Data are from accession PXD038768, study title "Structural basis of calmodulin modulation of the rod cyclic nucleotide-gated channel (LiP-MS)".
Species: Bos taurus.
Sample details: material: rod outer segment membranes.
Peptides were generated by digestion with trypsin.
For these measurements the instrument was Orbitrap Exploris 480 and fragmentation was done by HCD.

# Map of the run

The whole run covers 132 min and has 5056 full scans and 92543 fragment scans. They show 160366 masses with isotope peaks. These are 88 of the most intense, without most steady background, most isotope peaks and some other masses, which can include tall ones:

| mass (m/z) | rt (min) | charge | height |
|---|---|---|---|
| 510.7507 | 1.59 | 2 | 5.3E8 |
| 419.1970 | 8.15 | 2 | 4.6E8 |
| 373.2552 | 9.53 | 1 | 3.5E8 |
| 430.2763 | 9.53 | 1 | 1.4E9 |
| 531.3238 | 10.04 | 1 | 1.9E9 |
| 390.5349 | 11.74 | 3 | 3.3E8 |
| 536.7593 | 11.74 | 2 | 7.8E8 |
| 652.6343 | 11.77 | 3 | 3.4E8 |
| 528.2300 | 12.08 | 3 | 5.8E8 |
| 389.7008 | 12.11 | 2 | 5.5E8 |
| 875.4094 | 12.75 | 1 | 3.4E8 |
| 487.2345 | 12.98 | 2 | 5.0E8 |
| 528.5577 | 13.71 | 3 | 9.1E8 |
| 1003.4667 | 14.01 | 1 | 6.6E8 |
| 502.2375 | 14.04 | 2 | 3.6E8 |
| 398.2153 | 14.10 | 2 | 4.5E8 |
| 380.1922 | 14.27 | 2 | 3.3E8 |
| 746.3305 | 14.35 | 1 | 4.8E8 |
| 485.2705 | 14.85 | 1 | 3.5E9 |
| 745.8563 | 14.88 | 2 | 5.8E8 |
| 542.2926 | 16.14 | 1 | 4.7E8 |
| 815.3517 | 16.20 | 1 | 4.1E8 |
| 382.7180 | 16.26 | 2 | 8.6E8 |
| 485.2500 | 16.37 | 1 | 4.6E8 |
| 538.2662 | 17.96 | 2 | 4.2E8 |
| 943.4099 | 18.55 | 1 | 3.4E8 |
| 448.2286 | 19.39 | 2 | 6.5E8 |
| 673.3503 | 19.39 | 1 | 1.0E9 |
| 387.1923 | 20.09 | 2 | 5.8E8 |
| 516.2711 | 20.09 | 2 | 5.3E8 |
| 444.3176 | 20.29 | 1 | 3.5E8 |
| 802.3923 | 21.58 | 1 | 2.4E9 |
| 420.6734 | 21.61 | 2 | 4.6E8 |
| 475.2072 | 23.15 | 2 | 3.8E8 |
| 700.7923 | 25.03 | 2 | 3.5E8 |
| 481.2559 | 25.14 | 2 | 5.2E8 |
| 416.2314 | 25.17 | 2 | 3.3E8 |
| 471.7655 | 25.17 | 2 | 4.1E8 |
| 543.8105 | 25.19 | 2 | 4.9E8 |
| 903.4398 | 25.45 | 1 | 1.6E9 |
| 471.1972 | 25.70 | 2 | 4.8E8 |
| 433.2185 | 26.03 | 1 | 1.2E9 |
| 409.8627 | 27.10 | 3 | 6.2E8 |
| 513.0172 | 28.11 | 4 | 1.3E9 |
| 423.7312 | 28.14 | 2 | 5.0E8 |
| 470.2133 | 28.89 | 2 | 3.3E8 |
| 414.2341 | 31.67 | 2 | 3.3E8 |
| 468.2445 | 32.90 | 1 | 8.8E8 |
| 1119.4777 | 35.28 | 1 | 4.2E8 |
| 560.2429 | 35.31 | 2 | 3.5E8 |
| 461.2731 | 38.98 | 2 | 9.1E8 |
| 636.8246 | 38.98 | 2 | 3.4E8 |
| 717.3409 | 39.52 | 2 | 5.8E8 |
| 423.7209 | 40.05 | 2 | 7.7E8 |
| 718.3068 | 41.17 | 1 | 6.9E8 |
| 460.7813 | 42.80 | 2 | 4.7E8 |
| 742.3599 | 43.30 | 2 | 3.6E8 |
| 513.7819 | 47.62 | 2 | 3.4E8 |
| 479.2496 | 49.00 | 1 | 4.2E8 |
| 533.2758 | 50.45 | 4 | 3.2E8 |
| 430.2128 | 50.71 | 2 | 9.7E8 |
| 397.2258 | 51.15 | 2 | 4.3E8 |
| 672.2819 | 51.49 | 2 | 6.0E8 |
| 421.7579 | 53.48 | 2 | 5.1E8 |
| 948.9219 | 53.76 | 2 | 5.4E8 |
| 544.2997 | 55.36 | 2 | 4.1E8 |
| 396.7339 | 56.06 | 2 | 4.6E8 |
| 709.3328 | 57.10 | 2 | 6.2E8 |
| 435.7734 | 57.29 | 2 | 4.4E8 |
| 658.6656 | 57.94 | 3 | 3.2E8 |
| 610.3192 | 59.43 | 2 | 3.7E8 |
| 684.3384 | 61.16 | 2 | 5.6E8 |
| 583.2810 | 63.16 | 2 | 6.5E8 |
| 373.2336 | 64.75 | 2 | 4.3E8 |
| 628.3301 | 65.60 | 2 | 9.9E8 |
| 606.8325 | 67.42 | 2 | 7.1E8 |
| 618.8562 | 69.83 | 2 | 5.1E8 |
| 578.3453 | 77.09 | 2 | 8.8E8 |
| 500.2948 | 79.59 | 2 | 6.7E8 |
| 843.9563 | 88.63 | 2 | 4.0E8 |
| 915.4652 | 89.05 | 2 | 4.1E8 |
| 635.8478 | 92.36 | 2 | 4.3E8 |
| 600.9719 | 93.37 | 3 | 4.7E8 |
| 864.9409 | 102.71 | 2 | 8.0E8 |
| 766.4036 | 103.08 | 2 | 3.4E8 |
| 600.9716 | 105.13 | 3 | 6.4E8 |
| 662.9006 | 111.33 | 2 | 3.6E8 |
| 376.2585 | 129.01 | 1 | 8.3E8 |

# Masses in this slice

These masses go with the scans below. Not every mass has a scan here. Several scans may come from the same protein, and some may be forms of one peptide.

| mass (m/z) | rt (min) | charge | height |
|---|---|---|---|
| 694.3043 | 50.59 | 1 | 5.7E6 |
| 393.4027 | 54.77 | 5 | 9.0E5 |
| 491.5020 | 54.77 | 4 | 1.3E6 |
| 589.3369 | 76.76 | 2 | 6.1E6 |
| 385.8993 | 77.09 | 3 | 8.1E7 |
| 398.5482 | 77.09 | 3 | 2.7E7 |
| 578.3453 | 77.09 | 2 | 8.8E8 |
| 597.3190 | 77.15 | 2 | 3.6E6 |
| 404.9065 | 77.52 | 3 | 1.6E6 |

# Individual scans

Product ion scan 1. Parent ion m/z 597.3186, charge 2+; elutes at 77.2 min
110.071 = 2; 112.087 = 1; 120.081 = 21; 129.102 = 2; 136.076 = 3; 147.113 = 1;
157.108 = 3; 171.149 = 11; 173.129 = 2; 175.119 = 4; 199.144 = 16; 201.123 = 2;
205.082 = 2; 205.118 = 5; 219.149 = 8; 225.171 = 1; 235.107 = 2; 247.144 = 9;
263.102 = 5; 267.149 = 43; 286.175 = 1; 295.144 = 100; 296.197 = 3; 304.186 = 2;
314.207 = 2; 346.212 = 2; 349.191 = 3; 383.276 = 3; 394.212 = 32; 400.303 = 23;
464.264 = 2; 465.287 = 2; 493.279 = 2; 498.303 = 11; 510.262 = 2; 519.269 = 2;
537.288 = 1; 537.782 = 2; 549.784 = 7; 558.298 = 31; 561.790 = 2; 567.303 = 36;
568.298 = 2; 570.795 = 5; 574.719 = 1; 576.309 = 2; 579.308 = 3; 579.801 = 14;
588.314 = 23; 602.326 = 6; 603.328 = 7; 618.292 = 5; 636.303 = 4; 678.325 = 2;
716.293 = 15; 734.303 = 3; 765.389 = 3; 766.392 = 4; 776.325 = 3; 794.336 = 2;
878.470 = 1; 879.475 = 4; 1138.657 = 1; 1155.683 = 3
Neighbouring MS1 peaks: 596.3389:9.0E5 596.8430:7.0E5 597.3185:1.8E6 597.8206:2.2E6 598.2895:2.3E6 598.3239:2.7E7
Sequences that fit: unidentified

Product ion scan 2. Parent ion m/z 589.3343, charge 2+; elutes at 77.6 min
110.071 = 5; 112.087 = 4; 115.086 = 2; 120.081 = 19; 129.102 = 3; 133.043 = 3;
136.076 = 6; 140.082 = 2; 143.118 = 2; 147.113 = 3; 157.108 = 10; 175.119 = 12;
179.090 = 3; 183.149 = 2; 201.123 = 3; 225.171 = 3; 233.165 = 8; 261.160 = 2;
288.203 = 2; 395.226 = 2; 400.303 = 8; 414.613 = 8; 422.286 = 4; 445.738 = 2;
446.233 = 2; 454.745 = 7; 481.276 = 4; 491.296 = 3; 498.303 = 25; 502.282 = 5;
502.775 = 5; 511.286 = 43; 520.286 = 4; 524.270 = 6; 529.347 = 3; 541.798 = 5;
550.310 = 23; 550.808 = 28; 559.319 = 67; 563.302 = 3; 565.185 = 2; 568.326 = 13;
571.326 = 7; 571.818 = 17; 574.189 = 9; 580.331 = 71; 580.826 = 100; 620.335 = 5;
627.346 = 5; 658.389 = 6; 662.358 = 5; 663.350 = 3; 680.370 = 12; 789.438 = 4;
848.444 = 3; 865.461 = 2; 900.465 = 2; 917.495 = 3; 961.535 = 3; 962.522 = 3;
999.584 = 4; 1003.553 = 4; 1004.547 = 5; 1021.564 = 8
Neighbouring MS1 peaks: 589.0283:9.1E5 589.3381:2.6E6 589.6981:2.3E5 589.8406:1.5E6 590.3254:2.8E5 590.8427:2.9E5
Sequences that fit: {"RLLDELQLR, carrying a sodium ion in place of a proton (+21.982 Da) at an undetermined site": "90%"}
From: Rod outer segment membrane protein 1 (ROM1, P52205)
Peaks accounted for: 112.087: R-NH3 immonium, 157.108: y1-H2O, 175.119: y1, 288.203: y2, 445.738: b7++, 446.233: y7-NH3++, 454.745: y7++, 481.276: b4-NH3, 498.303: b4, 502.282: b8++, 502.775: y8-NH3++, 511.286: y8++, 529.347: y4, 580.331: p-H2O++, 580.826: p-NH3++, 662.358: y5-H2O, 663.350: y5-NH3, 680.370: y5, 1003.553: b8, 1004.547: y8-NH3, 1021.564: y8

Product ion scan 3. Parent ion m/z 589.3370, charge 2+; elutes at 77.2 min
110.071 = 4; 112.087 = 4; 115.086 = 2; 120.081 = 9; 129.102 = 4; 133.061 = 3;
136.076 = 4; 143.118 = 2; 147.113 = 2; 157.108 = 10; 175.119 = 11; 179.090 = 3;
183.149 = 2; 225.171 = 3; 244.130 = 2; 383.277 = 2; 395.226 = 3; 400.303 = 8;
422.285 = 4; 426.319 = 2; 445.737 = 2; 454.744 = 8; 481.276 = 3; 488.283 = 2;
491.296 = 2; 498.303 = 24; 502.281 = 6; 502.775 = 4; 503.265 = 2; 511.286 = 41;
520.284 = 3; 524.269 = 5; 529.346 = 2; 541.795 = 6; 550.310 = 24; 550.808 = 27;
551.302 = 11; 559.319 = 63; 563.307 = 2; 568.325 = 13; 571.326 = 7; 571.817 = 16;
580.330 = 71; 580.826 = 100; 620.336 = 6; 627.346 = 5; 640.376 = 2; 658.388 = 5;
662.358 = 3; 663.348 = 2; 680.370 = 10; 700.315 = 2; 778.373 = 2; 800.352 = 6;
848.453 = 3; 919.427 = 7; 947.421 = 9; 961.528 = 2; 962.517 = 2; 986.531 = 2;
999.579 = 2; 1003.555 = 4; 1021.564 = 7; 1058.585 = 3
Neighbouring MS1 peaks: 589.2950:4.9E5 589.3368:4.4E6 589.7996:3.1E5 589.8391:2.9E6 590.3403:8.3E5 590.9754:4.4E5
Same precursor as scan 2 and at about the same time. Shared peaks include scan 2's b8, b8++, y1, y4, y5, y7++, y8 and y8++.
Sequences that fit: {"RLLDELQLR with a sodium ion in place of a proton (+21.982 Da) (unlocalised)": "90%"}
From: Rod outer segment membrane protein 1 (ROM1, P52205)
Peaks accounted for: 112.087: R-NH3 immonium, 157.108: y1-H2O, 175.119: y1, 383.277: b3, 445.737: b7++, 454.744: y7++, 481.276: b4-NH3, 498.303: b4, 502.281: b8++, 502.775: y8-NH3++, 511.286: y8++, 529.346: y4, 580.330: p-H2O++, 580.826: p-NH3++, 662.358: y5-H2O, 663.348: y5-NH3, 680.370: y5, 778.373: y6-NH3, 986.531: b8-NH3, 1003.555: b8, 1021.564: y8

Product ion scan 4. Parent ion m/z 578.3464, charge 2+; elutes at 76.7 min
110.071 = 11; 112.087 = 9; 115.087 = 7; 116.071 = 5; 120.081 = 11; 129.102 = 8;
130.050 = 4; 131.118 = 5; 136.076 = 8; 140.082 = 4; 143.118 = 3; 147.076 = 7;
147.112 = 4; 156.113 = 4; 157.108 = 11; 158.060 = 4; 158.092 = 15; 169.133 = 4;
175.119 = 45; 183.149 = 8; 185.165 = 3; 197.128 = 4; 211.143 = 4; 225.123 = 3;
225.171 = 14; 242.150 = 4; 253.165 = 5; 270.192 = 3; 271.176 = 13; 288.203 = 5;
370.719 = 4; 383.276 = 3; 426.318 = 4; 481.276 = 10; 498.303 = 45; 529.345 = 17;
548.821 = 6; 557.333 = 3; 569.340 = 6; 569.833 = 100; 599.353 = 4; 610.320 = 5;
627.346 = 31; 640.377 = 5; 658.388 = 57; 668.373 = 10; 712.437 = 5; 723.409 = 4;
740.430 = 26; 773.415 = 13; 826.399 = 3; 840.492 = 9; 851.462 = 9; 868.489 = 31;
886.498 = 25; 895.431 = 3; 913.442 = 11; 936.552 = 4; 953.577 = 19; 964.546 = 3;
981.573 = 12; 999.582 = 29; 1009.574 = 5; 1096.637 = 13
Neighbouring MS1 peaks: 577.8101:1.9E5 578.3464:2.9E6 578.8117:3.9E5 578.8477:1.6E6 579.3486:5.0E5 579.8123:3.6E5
Against scan 2, the neutral mass is about 21.98 Da lighter. Shared peaks include scan 2's b4, y1, y2 and y4. Moved by the same mass: that scan's b8 to 981.573, y5 to 658.388, y8 to 999.582.
Sequences that fit: {"RLLDELQLR": "99%"}
From: Rod outer segment membrane protein 1 (ROM1, P52205)
Peaks accounted for: 112.087: R-NH3 immonium, 157.108: y1-H2O, 158.092: y1-NH3, 175.119: y1, 242.150: internal LQ, 253.165: b2-NH3, 270.192: b2, 271.176: y2-NH3, 288.203: y2, 370.719: b6++, 383.276: b3, 481.276: b4-NH3, 498.303: b4, 529.345: y4, 569.340: p-H2O++, 569.833: p-NH3++, 599.353: a5, 610.320: b5-NH3, 627.346: b5, 640.377: y5-H2O, 658.388: y5, 712.437: a6, 723.409: b6-NH3, 740.430: b6, 773.415: y6, 840.492: a7, 851.462: b7-NH3, 868.489: b7, 886.498: y7, 953.577: a8, 964.546: b8-NH3, 981.573: b8, 999.582: y8

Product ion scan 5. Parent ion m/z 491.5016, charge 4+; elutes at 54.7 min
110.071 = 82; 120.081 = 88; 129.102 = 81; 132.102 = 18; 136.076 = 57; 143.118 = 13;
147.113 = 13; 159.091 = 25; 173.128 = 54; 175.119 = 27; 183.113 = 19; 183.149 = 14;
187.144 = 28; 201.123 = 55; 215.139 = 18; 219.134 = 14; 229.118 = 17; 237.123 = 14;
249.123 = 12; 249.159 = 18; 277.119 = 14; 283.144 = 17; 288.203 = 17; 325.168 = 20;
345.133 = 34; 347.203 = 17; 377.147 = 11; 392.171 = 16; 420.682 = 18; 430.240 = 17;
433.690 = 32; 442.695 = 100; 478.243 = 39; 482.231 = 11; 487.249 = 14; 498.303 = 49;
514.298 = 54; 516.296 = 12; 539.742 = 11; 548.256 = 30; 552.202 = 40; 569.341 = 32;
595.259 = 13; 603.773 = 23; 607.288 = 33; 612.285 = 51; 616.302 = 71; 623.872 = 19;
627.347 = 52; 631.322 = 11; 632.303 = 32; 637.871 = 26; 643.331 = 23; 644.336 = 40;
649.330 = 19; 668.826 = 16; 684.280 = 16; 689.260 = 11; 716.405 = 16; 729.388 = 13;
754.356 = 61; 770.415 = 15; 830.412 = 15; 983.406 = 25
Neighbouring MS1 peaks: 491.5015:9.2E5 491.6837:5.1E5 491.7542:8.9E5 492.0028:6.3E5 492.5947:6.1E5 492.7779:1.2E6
Relative to scan 4, the neutral mass is about 807.30 Da heavier. Shared peaks include that scan's b4, b5 and y1.
Sequences that fit: {"RLLDELQLRHHC[Carbamidomethyl]C[Carbamidomethyl]GR": "99%"}
From: Rod outer segment membrane protein 1 (ROM1, P52205)
Peaks accounted for: 110.071: H immonium, 175.119: y1, 345.133: y5++, 392.171: y3, 487.249: p-NH3++++, 498.303: b4, 539.742: y8-NH3++, 548.256: y8++, 552.202: y4, 569.341: b9++, 603.773: y9-NH3++, 612.285: y9++, 627.347: b5, 637.871: b10++, 668.826: y10++, 689.260: y5

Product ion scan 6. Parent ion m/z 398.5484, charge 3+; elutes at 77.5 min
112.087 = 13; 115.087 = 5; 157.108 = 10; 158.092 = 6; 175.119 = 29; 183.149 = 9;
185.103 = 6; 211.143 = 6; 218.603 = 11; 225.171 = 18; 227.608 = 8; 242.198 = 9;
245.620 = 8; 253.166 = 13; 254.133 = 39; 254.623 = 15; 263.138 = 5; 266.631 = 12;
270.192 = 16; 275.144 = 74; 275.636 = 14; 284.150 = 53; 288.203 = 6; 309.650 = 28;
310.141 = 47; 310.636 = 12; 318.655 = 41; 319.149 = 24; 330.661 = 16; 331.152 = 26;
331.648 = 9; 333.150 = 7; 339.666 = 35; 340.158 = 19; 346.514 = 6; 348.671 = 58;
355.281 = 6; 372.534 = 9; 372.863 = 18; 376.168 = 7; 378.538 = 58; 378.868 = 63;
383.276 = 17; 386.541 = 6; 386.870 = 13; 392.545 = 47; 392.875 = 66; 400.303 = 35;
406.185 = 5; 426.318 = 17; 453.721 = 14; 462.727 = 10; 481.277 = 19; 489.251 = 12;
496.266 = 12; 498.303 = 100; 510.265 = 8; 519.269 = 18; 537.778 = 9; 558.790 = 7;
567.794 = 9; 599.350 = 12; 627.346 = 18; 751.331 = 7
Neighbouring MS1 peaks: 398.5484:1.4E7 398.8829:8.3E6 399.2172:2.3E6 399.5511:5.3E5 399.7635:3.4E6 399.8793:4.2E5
Sequences that fit: unidentified

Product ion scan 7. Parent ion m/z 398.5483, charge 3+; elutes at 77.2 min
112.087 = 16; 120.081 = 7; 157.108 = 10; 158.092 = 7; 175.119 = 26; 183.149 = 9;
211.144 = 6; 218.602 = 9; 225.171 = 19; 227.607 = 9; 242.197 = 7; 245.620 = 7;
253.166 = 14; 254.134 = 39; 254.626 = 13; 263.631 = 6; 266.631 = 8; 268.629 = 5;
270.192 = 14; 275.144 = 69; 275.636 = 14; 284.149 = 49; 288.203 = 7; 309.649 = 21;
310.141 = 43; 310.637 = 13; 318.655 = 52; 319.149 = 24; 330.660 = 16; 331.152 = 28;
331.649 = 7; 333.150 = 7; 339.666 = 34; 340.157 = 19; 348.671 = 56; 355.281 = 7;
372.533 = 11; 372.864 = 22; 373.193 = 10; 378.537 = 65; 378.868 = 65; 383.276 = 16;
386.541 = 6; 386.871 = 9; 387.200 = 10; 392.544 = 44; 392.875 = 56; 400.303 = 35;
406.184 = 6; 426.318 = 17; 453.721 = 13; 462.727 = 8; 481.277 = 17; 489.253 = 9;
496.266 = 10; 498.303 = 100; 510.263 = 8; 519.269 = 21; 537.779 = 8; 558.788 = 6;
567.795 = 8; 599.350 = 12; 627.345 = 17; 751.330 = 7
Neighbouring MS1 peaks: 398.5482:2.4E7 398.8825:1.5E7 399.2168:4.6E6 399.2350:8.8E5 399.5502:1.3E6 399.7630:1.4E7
Sequences that fit: no reliable match

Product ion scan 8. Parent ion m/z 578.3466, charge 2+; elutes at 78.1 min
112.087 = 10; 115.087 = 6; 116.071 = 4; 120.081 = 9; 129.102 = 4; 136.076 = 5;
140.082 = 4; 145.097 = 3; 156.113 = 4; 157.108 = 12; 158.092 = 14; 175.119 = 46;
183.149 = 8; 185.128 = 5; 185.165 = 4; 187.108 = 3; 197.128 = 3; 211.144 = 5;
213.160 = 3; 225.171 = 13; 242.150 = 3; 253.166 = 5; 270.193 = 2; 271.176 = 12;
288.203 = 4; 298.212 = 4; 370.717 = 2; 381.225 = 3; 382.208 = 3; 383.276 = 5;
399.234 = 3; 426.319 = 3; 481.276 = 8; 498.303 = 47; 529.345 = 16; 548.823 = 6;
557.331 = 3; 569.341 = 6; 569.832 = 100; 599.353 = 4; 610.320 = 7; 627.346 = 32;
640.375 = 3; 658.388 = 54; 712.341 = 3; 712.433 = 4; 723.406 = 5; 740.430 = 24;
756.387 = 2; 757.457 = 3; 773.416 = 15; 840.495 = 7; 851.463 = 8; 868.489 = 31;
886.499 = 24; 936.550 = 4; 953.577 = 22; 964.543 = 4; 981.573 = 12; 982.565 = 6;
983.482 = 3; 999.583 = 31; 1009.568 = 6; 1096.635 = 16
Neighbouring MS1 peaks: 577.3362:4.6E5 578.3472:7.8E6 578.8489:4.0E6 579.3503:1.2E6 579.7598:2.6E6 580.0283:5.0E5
The same precursor as scan 4. Recurring here: that scan's b8, y1, y2, y4, y5, y6, y7 and y8.
Sequences that fit: {"RLLDELQLR": "99%"}
From: Rod outer segment membrane protein 1 (ROM1, P52205)
Peaks accounted for: 112.087: R-NH3 immonium, 157.108: y1-H2O, 158.092: y1-NH3, 175.119: y1, 242.150: internal LQ, 253.166: b2-NH3, 270.193: b2, 271.176: y2-NH3, 288.203: y2, 370.717: b6++, 383.276: b3, 399.234: y3-NH3, 481.276: b4-NH3, 498.303: b4, 529.345: y4, 569.341: p-H2O++, 569.832: p-NH3++, 599.353: a5, 610.320: b5-NH3, 627.346: b5, 640.375: y5-H2O, 658.388: y5, 712.433: a6, 723.406: b6-NH3, 740.430: b6, 756.387: y6-NH3, 773.416: y6, 840.495: a7, 851.463: b7-NH3, 868.489: b7, 886.499: y7, 953.577: a8, 964.543: b8-NH3, 981.573: b8, 982.565: y8-NH3, 999.583: y8

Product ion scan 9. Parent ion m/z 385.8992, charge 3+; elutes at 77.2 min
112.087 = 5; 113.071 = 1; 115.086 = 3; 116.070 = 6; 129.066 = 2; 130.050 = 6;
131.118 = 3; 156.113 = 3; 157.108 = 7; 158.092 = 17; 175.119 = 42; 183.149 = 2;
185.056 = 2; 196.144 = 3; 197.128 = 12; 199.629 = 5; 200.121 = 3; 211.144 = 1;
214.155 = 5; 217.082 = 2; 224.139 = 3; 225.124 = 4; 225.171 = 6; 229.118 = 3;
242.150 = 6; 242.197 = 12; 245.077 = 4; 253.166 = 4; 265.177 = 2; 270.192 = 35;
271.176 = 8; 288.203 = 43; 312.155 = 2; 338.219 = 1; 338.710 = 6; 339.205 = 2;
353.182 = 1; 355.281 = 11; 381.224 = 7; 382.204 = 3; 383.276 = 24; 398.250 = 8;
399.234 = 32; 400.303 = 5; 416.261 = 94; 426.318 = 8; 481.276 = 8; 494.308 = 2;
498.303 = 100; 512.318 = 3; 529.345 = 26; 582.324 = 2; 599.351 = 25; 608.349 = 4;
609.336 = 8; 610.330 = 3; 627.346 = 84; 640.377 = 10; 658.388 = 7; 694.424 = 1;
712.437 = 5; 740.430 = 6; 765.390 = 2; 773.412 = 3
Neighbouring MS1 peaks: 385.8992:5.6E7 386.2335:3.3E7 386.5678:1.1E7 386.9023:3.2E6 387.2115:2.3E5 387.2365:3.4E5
Same neutral mass as scan 4, in a different charge state and at about the same time. The peaks in common include that scan's b4, b5, b6, y1, y2, y4, y5 and y6.
Sequences that fit: {"RLLDELQLR": "99%"}
From: Rod outer segment membrane protein 1 (ROM1, P52205)
Peaks accounted for: 112.087: R-NH3 immonium, 157.108: y1-H2O, 158.092: y1-NH3, 175.119: y1, 200.121: y3-NH3++, 214.155: internal LQ-CO, 217.082: internal DE-CO, 229.118: internal LD, 242.150: internal LQ, 242.197: a2, 245.077: internal DE, 253.166: b2-NH3, 265.177: y4++, 270.192: b2, 271.176: y2-NH3, 288.203: y2, 355.281: a3, 383.276: b3, 398.250: y3-H2O, 399.234: y3-NH3, 416.261: y3, 481.276: b4-NH3, 498.303: b4, 512.318: y4-NH3, 529.345: y4, 599.351: a5, 609.336: b5-H2O, 627.346: b5, 640.377: y5-H2O, 658.388: y5, 712.437: a6, 740.430: b6, 773.412: y6

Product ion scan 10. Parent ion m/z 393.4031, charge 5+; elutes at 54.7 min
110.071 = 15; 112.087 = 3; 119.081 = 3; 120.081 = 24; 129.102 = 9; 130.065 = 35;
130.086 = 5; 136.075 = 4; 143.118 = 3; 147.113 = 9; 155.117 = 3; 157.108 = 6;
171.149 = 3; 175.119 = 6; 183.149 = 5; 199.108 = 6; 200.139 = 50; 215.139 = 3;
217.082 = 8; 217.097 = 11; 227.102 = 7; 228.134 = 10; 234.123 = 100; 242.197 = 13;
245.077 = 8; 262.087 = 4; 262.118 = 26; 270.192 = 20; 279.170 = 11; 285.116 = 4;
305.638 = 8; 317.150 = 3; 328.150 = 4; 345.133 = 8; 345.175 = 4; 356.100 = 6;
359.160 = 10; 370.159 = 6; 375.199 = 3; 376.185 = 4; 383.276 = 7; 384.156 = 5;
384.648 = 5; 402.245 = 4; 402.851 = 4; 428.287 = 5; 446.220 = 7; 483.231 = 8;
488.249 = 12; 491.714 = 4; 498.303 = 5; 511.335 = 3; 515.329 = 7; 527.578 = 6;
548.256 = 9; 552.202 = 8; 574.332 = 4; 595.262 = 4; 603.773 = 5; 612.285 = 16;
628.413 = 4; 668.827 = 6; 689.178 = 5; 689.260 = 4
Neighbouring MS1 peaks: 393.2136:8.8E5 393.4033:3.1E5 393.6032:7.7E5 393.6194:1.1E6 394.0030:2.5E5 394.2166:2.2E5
The same neutral mass as scan 5, at another charge and at about the same time. Shared peaks include that scan's b4, y1, y4, y5, y5++, y8++, y9++ and y10++.
Sequences that fit: {"RLLDELQLRHHC[Carbamidomethyl]C[Carbamidomethyl]GR": "99%"}
From: Rod outer segment membrane protein 1 (ROM1, P52205)
Peaks accounted for: 110.071: H immonium, 112.087: R-NH3 immonium, 157.108: y1-H2O, 175.119: y1, 242.197: a2, 270.192: b2, 345.133: y5++, 383.276: b3, 446.220: y10+++, 491.714: y7++, 498.303: b4, 511.335: internal LQLR, 527.578: y12+++, 548.256: y8++, 552.202: y4, 603.773: y9-NH3++, 612.285: y9++, 668.827: y10++, 689.260: y5

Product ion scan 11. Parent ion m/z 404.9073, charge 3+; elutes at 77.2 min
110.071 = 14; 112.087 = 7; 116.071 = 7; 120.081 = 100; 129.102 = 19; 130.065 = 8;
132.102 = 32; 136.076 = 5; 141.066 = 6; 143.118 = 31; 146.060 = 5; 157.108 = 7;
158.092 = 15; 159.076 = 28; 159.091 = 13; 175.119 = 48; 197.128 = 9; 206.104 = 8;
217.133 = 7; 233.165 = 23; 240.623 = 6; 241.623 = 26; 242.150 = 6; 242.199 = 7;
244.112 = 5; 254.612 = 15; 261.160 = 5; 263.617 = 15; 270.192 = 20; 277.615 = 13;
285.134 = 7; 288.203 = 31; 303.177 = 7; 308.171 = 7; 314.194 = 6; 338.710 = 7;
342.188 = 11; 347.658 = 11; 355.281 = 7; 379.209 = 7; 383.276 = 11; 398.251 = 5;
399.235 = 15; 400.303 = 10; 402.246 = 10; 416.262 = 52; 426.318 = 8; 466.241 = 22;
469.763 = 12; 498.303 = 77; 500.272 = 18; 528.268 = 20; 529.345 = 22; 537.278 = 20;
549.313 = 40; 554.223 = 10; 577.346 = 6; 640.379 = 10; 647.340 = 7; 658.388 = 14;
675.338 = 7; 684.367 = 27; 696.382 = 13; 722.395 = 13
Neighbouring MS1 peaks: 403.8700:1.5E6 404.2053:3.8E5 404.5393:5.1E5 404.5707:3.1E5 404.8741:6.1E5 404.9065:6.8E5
Sequences that fit: {"RLLDE[Carbamidomethyl]LQLR": "40%", "RLLD[Carbamidomethyl]ELQLR": "30%", "another sequence or form": "30%"}
These differ only in where the modification sits.
From: Rod outer segment membrane protein 1 (ROM1, P52205), if the peptide is right
Fragments explained for the first candidate: 112.087: R-NH3 immonium, 157.108: y1-H2O, 158.092: y1-NH3, 175.119: y1, 242.199: a2, 270.192: b2, 288.203: y2, 355.281: a3, 383.276: b3, 398.251: y3-H2O, 416.262: y3, 498.303: b4, 528.268: internal LLDE[Carbamidomethyl], 529.345: y4, 684.367: b5

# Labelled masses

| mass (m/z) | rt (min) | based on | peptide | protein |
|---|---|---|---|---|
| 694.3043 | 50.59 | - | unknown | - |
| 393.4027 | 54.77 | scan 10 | RLLDELQLRHHC[Carbamidomethyl]C[Carbamidomethyl]GR | ROM1 |
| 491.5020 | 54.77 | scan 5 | RLLDELQLRHHC[Carbamidomethyl]C[Carbamidomethyl]GR | ROM1 |
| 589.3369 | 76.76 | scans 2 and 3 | RLLDELQLR, carrying a sodium ion in place of a proton (+21.982 Da) at an undetermined site | ROM1 |
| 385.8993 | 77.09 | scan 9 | RLLDELQLR | ROM1 |
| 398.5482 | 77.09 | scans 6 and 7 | unknown | - |
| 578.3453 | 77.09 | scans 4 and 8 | RLLDELQLR | ROM1 |
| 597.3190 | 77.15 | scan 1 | unknown | - |
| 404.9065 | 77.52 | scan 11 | RLLDE[Carbamidomethyl]LQLR (only a guess) | ROM1, if the peptide is right |

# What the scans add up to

- Scans 2, 3, 4, 5, 8, 9 and 10: 2 peptides of Rod outer segment membrane protein 1 (ROM1, P52205). These scans cover residues 157-171 of its 351 residues. Scan 11 may belong here too.